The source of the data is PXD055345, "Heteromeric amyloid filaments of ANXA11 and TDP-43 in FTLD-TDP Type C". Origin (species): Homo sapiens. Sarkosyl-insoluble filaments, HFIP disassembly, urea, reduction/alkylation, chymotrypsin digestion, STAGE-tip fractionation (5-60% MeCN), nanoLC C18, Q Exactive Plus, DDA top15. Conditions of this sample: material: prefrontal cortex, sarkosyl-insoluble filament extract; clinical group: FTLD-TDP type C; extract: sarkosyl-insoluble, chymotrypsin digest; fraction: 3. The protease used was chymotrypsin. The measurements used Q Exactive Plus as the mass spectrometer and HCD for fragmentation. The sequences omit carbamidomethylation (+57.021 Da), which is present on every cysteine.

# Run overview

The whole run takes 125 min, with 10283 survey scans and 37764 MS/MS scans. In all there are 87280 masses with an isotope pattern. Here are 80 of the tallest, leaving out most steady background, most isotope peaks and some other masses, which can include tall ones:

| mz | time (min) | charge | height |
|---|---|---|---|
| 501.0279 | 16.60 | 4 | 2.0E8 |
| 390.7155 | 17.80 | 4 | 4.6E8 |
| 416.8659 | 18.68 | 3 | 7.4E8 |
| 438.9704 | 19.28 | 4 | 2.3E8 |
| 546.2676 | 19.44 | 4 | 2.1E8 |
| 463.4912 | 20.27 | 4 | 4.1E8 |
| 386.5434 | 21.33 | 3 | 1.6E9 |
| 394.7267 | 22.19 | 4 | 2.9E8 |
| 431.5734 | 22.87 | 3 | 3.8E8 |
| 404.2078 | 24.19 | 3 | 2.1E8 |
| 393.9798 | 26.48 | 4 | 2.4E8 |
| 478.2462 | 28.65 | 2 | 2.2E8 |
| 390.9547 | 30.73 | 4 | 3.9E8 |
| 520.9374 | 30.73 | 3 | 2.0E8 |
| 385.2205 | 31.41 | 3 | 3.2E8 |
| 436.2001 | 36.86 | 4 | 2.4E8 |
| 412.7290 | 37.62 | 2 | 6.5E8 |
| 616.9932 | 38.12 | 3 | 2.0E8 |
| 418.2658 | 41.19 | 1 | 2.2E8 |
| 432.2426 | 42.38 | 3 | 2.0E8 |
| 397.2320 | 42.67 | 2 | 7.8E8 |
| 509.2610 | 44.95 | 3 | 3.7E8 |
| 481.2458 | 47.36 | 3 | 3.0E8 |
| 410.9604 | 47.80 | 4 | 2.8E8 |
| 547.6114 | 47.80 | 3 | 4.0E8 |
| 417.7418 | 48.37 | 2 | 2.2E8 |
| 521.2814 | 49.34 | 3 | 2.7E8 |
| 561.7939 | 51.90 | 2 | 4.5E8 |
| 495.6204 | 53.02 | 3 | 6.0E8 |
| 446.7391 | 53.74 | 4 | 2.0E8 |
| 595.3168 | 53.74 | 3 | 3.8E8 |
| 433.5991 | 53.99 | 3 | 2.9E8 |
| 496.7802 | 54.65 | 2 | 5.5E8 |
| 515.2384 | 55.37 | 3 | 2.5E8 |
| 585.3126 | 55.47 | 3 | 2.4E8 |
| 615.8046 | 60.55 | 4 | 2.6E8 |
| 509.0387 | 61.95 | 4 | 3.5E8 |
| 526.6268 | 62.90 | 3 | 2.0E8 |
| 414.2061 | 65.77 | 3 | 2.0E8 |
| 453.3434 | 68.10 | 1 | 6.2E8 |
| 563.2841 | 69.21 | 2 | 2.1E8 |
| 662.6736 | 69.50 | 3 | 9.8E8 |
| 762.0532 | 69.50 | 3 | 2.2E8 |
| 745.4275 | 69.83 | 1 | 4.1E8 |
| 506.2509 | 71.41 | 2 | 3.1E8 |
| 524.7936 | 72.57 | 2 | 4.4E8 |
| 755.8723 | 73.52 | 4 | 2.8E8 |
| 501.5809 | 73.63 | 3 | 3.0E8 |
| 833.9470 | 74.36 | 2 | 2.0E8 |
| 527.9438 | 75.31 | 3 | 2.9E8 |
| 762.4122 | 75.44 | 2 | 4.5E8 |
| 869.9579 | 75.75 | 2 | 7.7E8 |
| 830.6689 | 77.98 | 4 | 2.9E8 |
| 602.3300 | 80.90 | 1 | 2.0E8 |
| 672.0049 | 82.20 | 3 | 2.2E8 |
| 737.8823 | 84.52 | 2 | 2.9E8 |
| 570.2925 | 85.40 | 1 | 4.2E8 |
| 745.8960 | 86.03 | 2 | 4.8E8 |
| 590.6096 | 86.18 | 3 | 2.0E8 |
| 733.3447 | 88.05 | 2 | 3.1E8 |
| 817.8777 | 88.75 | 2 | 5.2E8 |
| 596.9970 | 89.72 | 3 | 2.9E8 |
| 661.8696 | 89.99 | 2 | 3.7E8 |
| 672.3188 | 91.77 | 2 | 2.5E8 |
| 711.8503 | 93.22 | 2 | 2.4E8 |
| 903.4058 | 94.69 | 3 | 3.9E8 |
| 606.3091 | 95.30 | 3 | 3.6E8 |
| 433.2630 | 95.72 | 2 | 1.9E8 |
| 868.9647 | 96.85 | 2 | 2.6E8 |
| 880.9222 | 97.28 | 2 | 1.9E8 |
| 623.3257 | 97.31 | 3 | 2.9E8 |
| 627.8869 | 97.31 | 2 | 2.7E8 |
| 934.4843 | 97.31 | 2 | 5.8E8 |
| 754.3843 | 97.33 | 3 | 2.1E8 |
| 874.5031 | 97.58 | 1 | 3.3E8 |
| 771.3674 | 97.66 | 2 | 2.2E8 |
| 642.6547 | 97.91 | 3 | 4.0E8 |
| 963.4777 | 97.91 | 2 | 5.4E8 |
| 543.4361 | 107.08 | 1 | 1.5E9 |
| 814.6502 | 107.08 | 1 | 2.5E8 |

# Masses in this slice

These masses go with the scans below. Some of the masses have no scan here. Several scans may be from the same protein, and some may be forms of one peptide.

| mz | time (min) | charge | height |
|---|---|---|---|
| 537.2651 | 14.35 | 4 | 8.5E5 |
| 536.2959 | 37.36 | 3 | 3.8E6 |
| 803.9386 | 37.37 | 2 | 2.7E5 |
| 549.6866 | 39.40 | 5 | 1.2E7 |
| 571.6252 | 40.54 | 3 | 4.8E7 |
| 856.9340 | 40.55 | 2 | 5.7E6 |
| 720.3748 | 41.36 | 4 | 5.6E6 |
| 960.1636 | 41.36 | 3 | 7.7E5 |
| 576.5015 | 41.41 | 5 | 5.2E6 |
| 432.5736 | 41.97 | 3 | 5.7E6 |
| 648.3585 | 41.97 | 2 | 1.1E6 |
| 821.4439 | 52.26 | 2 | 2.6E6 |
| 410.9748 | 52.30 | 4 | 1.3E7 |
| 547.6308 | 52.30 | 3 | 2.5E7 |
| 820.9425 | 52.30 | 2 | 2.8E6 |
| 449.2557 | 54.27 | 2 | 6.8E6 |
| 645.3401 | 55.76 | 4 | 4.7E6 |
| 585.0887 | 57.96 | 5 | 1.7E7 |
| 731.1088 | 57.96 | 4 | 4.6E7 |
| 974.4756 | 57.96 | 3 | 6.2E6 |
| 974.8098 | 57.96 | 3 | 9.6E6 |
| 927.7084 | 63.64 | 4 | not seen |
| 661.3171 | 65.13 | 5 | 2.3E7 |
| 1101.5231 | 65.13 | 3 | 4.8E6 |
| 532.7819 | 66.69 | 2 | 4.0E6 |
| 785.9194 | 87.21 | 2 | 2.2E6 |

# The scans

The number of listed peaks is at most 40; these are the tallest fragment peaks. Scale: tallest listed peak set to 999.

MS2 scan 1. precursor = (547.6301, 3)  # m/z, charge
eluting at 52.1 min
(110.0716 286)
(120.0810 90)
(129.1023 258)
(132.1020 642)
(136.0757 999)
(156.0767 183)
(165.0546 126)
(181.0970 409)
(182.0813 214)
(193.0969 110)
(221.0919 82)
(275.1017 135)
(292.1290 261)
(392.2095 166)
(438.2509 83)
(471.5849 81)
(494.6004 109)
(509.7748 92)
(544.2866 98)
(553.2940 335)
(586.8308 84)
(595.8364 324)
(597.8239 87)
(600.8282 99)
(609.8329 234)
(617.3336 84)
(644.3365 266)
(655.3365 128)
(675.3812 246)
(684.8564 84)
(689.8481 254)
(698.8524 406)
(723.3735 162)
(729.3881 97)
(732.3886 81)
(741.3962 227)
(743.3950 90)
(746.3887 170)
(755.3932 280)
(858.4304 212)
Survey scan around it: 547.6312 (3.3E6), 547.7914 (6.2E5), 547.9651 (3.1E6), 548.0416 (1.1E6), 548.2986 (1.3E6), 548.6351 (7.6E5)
Best match: YQPRALEKHADSIL
Confidence: 90%
From: Phosphatidylserine lipase ABHD16A (ABHD16A, O95870)
Explained peaks:
y1	132.10
y6	655.34
y12(2+)	675.38
b2	292.13
b10(2+)	597.82
b12(2+)	698.85
b13(2+)	755.39
b2-NH3	275.10
b9-H2O(2+)	553.29
b12-H2O(2+)	689.85
b13-H2O(2+)	746.39
H immonium	110.07
Y immonium	136.08

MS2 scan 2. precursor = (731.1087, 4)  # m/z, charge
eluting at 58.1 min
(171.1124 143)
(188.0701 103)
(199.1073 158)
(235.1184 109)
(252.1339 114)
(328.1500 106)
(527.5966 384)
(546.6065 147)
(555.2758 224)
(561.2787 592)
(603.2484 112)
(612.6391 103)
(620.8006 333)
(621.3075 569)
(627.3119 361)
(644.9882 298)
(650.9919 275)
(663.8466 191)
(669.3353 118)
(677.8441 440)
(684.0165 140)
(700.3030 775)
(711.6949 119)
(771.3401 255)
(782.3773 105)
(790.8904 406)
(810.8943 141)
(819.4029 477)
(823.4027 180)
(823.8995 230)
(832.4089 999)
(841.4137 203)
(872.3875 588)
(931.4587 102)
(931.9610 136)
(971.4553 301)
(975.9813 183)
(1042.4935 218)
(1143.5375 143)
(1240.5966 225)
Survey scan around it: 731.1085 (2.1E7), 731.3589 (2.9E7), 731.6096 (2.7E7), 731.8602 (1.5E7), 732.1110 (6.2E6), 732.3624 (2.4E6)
Best match: RERDSERAPASVPETPTAVTAPHSSSW
Confidence: 90%
From: Phosphatidylserine lipase ABHD16A (ABHD16A, O95870)
Explained peaks:
y5	603.25
y6	700.30
y7	771.34
y8	872.39
y9	971.46
y10	1042.49
y11	1143.54
y12	1240.60
y12(2+)	620.80
b12(2+)	677.84
b14(2+)	790.89
b14(3+)	527.60
b15(2+)	841.41
b15(3+)	561.28
b17(3+)	627.31
b18(2+)	975.98
b18(3+)	650.99
b19(3+)	684.02
b12-NH3(2+)	669.34
b14-NH3(2+)	782.38
b15-H2O(2+)	832.41
b17-H2O(2+)	931.46
AV internal	171.11
TP internal	199.11
PH internal	235.12
PET internal	328.15
b17-H2O(2+) iso1	931.96

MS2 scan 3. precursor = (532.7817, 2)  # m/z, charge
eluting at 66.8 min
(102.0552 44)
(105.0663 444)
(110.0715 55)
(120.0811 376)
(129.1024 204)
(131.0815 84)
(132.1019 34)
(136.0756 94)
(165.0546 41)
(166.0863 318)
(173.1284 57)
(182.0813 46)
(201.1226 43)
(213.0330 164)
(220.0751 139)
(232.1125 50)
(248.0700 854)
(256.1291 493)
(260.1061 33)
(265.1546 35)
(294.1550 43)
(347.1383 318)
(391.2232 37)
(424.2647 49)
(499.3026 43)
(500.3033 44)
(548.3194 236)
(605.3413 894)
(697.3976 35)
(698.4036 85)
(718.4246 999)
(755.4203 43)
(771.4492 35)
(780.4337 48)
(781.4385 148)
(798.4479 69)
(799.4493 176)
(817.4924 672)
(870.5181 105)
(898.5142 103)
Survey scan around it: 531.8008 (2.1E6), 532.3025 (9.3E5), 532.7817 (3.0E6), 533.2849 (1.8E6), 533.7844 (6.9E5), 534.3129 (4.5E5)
Best match: SCVLGPRLY
Confidence: 99%
From: Phosphatidylserine lipase ABHD16A (ABHD16A, O95870)
Explained peaks:
y1	182.08
y4	548.32
y5	605.34
y6	718.42
y7	817.49
b2	248.07
b3	347.14
a2	220.08
CV-CO internal	232.11
CV internal	260.11
LGPR internal	424.26
Y immonium	136.08

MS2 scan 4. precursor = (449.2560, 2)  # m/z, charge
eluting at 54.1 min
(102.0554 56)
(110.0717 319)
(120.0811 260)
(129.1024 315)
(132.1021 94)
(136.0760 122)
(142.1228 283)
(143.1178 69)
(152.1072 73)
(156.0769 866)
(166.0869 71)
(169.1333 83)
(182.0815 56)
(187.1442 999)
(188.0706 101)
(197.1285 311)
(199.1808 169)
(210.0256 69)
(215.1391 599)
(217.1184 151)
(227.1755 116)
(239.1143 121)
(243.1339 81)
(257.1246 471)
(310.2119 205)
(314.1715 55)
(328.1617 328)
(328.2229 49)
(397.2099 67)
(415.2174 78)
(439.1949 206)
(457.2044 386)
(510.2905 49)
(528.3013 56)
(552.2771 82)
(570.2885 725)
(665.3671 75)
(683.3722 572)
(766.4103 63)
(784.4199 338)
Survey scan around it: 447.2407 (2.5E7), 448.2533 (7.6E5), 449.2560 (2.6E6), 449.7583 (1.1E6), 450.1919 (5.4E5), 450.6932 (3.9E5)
Best match: ITILEATH
Confidence: 99%
From: Phosphatidylserine lipase ABHD16A (ABHD16A, O95870) (or a close relative)
Explained peaks:
y1	156.08
y2	257.12
y3	328.16
y4	457.20
y5	570.29
y6	683.37
y7	784.42
b2	215.14
b3	328.22
y2-H2O	239.11
y4-H2O	439.19
y5-H2O	552.28
y6-H2O	665.37
y7-H2O	766.41
b2-H2O	197.13
b3-H2O	310.21
a2	187.14
IL-CO internal	199.18
IL internal	227.18
LE internal	243.13
LEA internal	314.17
LEAT internal	415.22
E immonium	102.06
H immonium	110.07

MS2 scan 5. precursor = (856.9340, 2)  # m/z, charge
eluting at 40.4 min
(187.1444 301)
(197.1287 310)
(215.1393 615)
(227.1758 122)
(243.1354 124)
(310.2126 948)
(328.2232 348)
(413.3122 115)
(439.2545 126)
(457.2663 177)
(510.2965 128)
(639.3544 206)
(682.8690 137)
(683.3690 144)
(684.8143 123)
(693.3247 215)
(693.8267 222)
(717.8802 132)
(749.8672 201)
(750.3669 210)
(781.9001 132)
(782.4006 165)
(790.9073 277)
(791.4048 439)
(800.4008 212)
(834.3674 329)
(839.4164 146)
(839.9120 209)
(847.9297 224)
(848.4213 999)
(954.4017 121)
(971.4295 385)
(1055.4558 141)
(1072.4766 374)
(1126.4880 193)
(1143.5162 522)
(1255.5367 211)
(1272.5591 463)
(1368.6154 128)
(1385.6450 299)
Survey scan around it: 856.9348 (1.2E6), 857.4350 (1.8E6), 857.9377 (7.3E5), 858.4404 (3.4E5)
Relative to scan 4, the neutral mass is about 815.36 Da heavier. Shared peaks include scan 4's b2 and b3. Shifted by that mass: scan 4's y1 to 971.43 (y8 here), y2 to 1072.48 (y9 here), y3 to 1143.52 (y10 here), y4 to 1272.56 (y11 here), y5 to 1385.65 (y12 here).
Best match: ITILEATHRNQSSEN
Confidence: 99%
From: Phosphatidylserine lipase ABHD16A (ABHD16A, O95870)
Explained peaks:
y7	834.37
y8	971.43
y9	1072.48
y10	1143.52
y11	1272.56
y12	1385.65
y12(2+)	693.32
y13(2+)	749.87
b2	215.14
b3	328.22
b11(2+)	639.35
b12(2+)	682.87
b14(2+)	790.91
y8-NH3	954.40
y9-NH3	1055.46
y10-NH3	1126.49
y11-NH3	1255.54
y12-NH3	1368.62
y12-NH3(2+)	684.81
b2-H2O	197.13
b3-H2O	310.21
b14-H2O(2+)	781.90
b14-NH3(2+)	782.40
a2	187.14
precursor-H2O(2+)	847.93
precursor-NH3(2+)	848.42
IL internal	227.18
LE internal	243.14
TILE internal	457.27
b12(2+) iso1	683.37
y12(2+) iso1	693.83
y13(2+) iso1	750.37
b14(2+) iso1	791.40

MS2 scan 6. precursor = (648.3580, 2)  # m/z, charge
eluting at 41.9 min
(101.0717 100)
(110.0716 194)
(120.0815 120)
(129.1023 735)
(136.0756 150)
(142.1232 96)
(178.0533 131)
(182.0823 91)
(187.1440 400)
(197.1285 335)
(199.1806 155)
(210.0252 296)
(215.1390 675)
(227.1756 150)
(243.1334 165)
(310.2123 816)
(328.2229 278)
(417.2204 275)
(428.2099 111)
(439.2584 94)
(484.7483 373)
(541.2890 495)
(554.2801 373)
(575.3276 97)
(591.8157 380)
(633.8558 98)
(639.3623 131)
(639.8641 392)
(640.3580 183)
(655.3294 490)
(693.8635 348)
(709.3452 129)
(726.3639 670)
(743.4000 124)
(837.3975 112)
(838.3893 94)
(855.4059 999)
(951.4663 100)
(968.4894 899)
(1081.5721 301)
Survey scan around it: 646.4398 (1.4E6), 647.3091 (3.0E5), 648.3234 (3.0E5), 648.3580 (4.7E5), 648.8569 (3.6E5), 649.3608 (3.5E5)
Against scan 4, the neutral mass is about 398.20 Da heavier. The peaks in common include that scan's b2 and b3. Moved by the same mass: that scan's y1 to 554.28 (y4 here), y2 to 655.33 (y5 here), y3 to 726.36 (y6 here), y4 to 855.41 (y7 here), y5 to 968.49 (y8 here).
Best match: ITILEATHRNQ
Confidence: 99%
From: Phosphatidylserine lipase ABHD16A (ABHD16A, O95870)
Explained peaks:
y3	417.22
y4	554.28
y5	655.33
y6	726.36
y7	855.41
y7(2+)	428.21
y8	968.49
y8(2+)	484.75
y9	1081.57
y9(2+)	541.29
y10(2+)	591.82
b2	215.14
b3	328.22
b10(2+)	575.33
y7-H2O	837.40
y8-NH3	951.47
b2-H2O	197.13
b3-H2O	310.21
a2	187.14
IL-CO internal	199.18
IL internal	227.18
LE internal	243.13
Q immonium	101.07
H immonium	110.07

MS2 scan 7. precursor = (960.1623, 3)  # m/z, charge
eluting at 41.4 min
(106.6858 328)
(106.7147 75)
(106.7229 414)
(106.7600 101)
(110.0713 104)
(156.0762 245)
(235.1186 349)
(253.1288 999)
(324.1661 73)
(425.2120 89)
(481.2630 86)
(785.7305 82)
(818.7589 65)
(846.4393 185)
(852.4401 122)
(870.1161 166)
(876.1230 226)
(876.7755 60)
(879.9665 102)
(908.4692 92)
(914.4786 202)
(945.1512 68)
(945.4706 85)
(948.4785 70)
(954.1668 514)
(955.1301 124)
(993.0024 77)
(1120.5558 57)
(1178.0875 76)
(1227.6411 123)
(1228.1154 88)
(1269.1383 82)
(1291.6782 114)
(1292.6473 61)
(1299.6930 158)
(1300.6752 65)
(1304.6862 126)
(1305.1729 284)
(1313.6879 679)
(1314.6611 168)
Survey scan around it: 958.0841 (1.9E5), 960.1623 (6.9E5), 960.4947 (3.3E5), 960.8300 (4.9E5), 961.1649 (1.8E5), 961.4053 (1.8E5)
Best match: KIYRERDSERAPASVPETPTAVTAPH
Confidence: 90%
From: Phosphatidylserine lipase ABHD16A (ABHD16A, O95870)
Explained peaks:
y1	156.08
y2	253.13
y3	324.17
y4	425.21
y11	1120.56
b7(2+)	481.26
b15(2+)	879.97
b17(2+)	993.00
b21(2+)	1178.09
b22(2+)	1227.64
b24(2+)	1313.69
y2-H2O	235.12
b23-H2O(2+)	1269.14
b24-H2O(2+)	1304.69
b24-NH3(2+)	1305.17
precursor-H2O(3+)	954.17
H immonium	110.07

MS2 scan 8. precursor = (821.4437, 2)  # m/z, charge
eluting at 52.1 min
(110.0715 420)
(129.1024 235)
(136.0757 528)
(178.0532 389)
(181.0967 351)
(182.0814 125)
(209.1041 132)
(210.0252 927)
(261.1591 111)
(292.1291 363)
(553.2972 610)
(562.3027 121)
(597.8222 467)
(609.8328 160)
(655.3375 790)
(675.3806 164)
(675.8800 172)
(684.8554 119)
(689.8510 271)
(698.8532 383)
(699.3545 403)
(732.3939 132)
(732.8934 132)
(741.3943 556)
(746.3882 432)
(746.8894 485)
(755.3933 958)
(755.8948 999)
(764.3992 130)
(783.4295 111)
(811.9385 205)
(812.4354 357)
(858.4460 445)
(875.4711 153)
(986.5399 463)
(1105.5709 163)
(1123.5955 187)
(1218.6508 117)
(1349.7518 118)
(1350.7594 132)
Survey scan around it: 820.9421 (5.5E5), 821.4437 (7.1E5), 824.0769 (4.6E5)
Best match: YQPRALEKHADSIL at M+1
Confidence: 99%
From: Phosphatidylserine lipase ABHD16A (ABHD16A, O95870)
Explained peaks:
y6	655.34
y7	783.43
y12	1349.75
y12(2+)	675.38
b2	292.13
b7	858.45
b8	986.54
b9	1123.60
b9(2+)	562.30
b10(2+)	597.82
b12(2+)	698.85
b13(2+)	755.39
b9-H2O(2+)	553.30
b12-H2O(2+)	689.85
b13-H2O(2+)	746.39
precursor-H2O(2+)	811.94
HA internal	209.10
H immonium	110.07
Y immonium	136.08
y12(2+) iso1	675.88
b12(2+) iso1	699.35
b13-H2O(2+) iso1	746.89
b13(2+) iso1	755.89
precursor-H2O(2+) iso1	812.44
y12 iso1	1350.76

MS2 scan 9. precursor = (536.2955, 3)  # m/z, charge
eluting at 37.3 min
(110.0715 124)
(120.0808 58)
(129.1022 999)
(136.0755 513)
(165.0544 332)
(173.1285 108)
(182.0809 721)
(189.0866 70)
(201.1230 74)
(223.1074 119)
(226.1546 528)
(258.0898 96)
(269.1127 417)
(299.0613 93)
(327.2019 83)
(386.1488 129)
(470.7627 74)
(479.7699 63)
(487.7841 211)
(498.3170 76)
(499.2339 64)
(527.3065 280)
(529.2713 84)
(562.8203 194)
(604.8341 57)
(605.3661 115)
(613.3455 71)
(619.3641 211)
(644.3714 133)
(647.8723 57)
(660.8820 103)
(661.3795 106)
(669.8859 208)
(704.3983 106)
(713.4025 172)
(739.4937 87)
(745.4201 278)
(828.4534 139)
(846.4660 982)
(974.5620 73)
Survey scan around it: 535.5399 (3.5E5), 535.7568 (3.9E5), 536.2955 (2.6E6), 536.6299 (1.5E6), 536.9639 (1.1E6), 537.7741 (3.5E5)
Best match: NRVKKLPCQITSY
Confidence: 99%
From: Phosphatidylserine lipase ABHD16A (ABHD16A, O95870)
Explained peaks:
y1	182.08
y2	269.11
b4	498.32
b6	739.49
b9(2+)	562.82
b10(2+)	619.36
b11(2+)	669.89
b12(2+)	713.40
b11-H2O(2+)	660.88
b11-NH3(2+)	661.38
b12-H2O(2+)	704.40
PCQ internal	386.15
LPCQ internal	499.23
Y immonium	136.08

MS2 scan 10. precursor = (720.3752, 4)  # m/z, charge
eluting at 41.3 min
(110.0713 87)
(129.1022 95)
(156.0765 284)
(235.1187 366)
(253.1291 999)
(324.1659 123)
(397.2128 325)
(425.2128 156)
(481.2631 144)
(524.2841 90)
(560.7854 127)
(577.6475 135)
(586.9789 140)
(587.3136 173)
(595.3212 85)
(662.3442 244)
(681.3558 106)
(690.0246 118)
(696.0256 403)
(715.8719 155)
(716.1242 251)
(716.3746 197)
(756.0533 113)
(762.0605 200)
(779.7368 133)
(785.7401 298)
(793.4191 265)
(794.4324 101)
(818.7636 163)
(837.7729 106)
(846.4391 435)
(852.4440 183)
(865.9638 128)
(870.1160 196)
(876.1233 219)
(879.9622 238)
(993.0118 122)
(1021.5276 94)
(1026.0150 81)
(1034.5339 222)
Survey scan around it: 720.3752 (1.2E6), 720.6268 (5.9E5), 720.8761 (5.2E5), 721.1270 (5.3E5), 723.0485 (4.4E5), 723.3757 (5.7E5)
Same neutral mass as scan 7, in a different charge state and at about the same time. Recurring here: that scan's b7(2+), b15(2+), b17(2+), y1, y2, y3 and y4.
Best match: KIYRERDSERAPASVPETPTAVTAPH
Confidence: 90%
From: Phosphatidylserine lipase ABHD16A (ABHD16A, O95870)
Explained peaks:
y1	156.08
y2	253.13
y3	324.17
y4	425.21
y5	524.28
y6	595.32
y8	793.42
y8(2+)	397.21
y11(2+)	560.79
b7(2+)	481.26
b15(2+)	879.96
b15(3+)	586.98
b17(2+)	993.01
b17(3+)	662.34
b18(3+)	696.03
b20(3+)	762.06
b21(3+)	785.74
b22(3+)	818.76
b23(3+)	852.44
b24(3+)	876.12
y2-H2O	235.12
b18-H2O(2+)	1034.53
precursor-H2O(4+)	715.87
precursor-NH3(4+)	716.12
H immonium	110.07
b15(3+) iso1	587.31
precursor-NH3(4+) iso1	716.37

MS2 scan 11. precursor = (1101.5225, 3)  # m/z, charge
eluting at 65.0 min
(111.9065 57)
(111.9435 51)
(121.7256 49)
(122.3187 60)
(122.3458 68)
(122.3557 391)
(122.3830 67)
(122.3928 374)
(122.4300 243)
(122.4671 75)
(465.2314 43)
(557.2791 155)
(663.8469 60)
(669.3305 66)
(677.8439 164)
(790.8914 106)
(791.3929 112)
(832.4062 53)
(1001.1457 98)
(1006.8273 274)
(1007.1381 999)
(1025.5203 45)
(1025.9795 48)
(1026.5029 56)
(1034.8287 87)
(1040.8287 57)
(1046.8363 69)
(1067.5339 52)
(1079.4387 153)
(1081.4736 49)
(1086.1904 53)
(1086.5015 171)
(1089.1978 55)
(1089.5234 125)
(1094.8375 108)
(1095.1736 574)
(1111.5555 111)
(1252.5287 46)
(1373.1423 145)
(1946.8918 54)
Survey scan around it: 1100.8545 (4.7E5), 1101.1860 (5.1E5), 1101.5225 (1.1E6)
Best match: RERDSERAPASVPETPTAVTAPHSSSWDTY at M+2
Confidence: 60%
Runners-up: another sequence or form (confidence 40%)
From: Phosphatidylserine lipase ABHD16A (ABHD16A, O95870), if the peptide is right
Explained peaks:
y9	1079.44
y18	1946.89
b4	557.28
b7(2+)	465.23
b12(2+)	677.84
b14(2+)	790.89
b19(2+)	1025.52
b21(2+)	1111.56
b12-NH3(2+)	669.33
b15-H2O(2+)	832.41
b20-NH3(2+)	1067.53
precursor-NH3(3+)	1095.17
b14(2+) iso1	791.39

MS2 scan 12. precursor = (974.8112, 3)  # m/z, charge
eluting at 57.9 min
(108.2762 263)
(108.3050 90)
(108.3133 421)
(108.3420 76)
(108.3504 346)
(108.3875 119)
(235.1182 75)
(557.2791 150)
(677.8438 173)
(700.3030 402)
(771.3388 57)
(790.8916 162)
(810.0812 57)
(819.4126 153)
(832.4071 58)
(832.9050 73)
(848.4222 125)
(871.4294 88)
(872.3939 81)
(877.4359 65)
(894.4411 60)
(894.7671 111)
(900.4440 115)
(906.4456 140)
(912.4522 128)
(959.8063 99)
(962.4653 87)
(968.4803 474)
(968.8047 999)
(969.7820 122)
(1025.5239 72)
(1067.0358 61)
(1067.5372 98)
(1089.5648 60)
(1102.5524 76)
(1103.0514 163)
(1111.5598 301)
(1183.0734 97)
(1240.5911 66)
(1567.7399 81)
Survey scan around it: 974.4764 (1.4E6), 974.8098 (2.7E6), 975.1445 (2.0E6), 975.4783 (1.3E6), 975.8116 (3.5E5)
Best match: RERDSERAPASVPETPTAVTAPHSSSW at M+1
Confidence: 90%
From: Phosphatidylserine lipase ABHD16A (ABHD16A, O95870)
Explained peaks:
y6	700.30
y7	771.34
y8	872.39
y12	1240.59
y15	1567.74
y23(2+)	1183.07
b4	557.28
b12(2+)	677.84
b14(2+)	790.89
b19(2+)	1025.52
b21(2+)	1111.56
b15-H2O(2+)	832.41
b15-NH3(2+)	832.91
b20-H2O(2+)	1067.04
b20-NH3(2+)	1067.54
b21-H2O(2+)	1102.55
b21-NH3(2+)	1103.05
precursor-H2O(3+)	968.48
precursor-NH3(3+)	968.80
PH internal	235.12

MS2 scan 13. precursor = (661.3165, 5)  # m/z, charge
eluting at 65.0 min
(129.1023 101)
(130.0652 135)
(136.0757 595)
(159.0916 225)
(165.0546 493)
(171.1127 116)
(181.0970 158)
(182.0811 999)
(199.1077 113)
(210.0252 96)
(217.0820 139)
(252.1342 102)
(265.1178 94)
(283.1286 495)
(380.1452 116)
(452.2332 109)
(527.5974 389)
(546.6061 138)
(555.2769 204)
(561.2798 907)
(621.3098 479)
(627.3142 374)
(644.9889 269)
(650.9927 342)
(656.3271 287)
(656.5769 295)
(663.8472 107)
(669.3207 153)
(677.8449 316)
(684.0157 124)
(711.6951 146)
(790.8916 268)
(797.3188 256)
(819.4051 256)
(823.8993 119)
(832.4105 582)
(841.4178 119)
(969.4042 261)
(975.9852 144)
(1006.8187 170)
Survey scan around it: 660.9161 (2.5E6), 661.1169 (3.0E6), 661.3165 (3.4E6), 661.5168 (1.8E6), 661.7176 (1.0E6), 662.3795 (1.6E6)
Best match: RERDSERAPASVPETPTAVTAPHSSSWDTY at M+2
Confidence: 90%
From: Phosphatidylserine lipase ABHD16A (ABHD16A, O95870)
Explained peaks:
y1	182.08
y2	283.13
b12(2+)	677.84
b12(3+)	452.23
b14(2+)	790.89
b14(3+)	527.60
b15(2+)	841.42
b15(3+)	561.28
b17(3+)	627.31
b18(2+)	975.99
b18(3+)	650.99
b19(3+)	684.02
b28(3+)	1006.82
y2-H2O	265.12
y3-H2O	380.15
b15-H2O(2+)	832.41
AV internal	171.11
TP-H2O internal	181.10
TP internal	199.11
SE internal	217.08
Y immonium	136.08
W immonium	159.09

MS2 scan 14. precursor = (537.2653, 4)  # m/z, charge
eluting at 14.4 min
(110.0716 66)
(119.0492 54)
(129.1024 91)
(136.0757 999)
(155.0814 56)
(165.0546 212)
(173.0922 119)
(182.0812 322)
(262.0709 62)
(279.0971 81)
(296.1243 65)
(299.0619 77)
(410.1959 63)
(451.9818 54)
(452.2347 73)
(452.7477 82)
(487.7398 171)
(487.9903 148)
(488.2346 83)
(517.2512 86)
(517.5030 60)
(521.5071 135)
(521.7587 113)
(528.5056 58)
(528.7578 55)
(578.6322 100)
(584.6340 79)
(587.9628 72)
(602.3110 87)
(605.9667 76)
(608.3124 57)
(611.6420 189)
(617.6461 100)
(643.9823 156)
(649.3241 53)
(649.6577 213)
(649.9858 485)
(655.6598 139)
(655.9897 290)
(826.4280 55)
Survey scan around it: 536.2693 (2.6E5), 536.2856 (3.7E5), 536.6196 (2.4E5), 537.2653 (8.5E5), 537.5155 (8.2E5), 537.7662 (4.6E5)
Best match: EATHRNQSSENKRQLANY
Confidence: 60%
Runners-up: another sequence or form (confidence 40%)
From: Phosphatidylserine lipase ABHD16A (ABHD16A, O95870), if the peptide is right
Explained peaks:
y1	182.08
y2	296.12
y16(3+)	649.32
b16(3+)	617.65
b17(3+)	655.66
y2-NH3	279.10
b7-H2O(2+)	410.20
a2	173.09
H immonium	110.07
Y immonium	136.08
b17(3+) iso1	655.99

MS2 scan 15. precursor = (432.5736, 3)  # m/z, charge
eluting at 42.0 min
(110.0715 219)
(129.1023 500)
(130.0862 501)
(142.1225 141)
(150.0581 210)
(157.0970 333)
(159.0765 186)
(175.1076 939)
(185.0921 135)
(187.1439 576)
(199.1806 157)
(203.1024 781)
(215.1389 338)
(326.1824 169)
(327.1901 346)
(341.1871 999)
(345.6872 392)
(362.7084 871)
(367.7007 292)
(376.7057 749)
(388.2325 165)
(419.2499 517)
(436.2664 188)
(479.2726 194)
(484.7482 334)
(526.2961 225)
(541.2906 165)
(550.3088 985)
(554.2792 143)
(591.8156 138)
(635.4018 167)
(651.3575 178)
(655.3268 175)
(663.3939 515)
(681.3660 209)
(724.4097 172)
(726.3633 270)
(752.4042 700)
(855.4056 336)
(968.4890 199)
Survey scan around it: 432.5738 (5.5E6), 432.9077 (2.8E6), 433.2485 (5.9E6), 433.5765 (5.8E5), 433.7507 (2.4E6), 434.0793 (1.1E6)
The same neutral mass as scan 6, in a different charge state and at about the same time. Recurring here: scan 6's y4, y5, y6, y7, y8, y8(2+), y9(2+) and y10(2+).
Best match: ITILEATHRNQ
Confidence: 99%
From: Phosphatidylserine lipase ABHD16A (ABHD16A, O95870)
Explained peaks:
y4	554.28
y5	655.33
y6	726.36
y7	855.41
y8	968.49
y8(2+)	484.75
y9(2+)	541.29
y10(2+)	591.82
b2	215.14
a2	187.14
H immonium	110.07

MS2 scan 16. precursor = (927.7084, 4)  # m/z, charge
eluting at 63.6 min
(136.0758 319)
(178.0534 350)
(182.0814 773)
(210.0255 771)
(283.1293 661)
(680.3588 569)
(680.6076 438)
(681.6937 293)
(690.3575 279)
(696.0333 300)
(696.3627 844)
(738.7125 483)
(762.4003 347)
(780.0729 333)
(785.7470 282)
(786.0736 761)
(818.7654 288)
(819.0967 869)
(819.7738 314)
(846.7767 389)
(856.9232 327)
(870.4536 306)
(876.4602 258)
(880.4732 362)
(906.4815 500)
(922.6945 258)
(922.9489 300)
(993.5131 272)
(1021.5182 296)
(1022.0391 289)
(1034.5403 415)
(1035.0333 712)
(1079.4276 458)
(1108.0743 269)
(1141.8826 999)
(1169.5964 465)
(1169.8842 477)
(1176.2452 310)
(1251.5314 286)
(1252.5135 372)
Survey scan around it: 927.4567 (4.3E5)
Best match: KIYRERDSERAPASVPETPTAVTAPHSSSWDTY at M+3
Confidence: 60%
Runners-up: another sequence or form (confidence 40%)
From: Phosphatidylserine lipase ABHD16A (ABHD16A, O95870), if the peptide is right
Explained peaks:
y1	182.08
y2	283.13
y11	1251.53
b18(3+)	696.03
b21(3+)	785.75
b22(3+)	818.77
b18-H2O(2+)	1034.54
b18-NH3(2+)	1035.03
b21-NH3(2+)	1169.60
precursor-NH3(4+)	922.69
Y immonium	136.08
b18(3+) iso1	696.36
b22(3+) iso1	819.10
precursor-NH3(4+) iso1	922.95

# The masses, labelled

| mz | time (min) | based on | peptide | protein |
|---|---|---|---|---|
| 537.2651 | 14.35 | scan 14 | EATHRNQSSENKRQLANY (uncertain) | ABHD16A, if the peptide is right |
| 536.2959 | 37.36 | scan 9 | NRVKKLPCQITSY | ABHD16A |
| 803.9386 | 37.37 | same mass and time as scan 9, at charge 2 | NRVKKLPCQITSY | ABHD16A |
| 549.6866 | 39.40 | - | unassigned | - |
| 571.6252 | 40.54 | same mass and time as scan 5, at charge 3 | ITILEATHRNQSSEN | ABHD16A |
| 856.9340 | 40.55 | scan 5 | ITILEATHRNQSSEN | ABHD16A |
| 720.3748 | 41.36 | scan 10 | KIYRERDSERAPASVPETPTAVTAPH | ABHD16A |
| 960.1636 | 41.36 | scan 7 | KIYRERDSERAPASVPETPTAVTAPH | ABHD16A |
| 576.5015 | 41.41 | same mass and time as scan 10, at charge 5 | KIYRERDSERAPASVPETPTAVTAPH | ABHD16A |
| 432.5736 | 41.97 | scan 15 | ITILEATHRNQ | ABHD16A |
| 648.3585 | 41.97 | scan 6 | ITILEATHRNQ | ABHD16A |
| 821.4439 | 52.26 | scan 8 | YQPRALEKHADSIL at M+1 | ABHD16A |
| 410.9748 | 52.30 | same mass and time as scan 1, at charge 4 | YQPRALEKHADSIL | ABHD16A |
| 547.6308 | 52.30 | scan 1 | YQPRALEKHADSIL | ABHD16A |
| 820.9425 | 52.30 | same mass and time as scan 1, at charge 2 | YQPRALEKHADSIL | ABHD16A |
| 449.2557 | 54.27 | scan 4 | ITILEATH | ABHD16A (or a close relative) |
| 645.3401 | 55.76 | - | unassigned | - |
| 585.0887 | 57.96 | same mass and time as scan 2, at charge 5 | RERDSERAPASVPETPTAVTAPHSSSW | ABHD16A |
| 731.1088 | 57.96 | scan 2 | RERDSERAPASVPETPTAVTAPHSSSW | ABHD16A |
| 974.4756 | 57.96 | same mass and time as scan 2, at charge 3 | RERDSERAPASVPETPTAVTAPHSSSW | ABHD16A |
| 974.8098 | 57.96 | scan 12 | RERDSERAPASVPETPTAVTAPHSSSW at M+1 | ABHD16A |
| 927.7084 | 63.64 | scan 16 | KIYRERDSERAPASVPETPTAVTAPHSSSWDTY at M+3 (uncertain) | ABHD16A, if the peptide is right |
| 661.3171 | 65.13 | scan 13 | RERDSERAPASVPETPTAVTAPHSSSWDTY at M+2 | ABHD16A |
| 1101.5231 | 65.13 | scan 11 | RERDSERAPASVPETPTAVTAPHSSSWDTY at M+2 (uncertain) | ABHD16A, if the peptide is right |
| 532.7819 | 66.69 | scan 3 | SCVLGPRLY | ABHD16A |
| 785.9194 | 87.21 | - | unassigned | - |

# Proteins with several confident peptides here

- Scans 1, 2, 3, 4, 5, 6, 7, 8, 9, 10, 12, 13 and 15: 9 peptides of Phosphatidylserine lipase ABHD16A (ABHD16A, O95870). These scans cover residues 6-61, 128-142 and 198-210 of its 558 residues. 1 of the peptides could also come from a close relative. Scans 11, 14 and 16 may belong here too.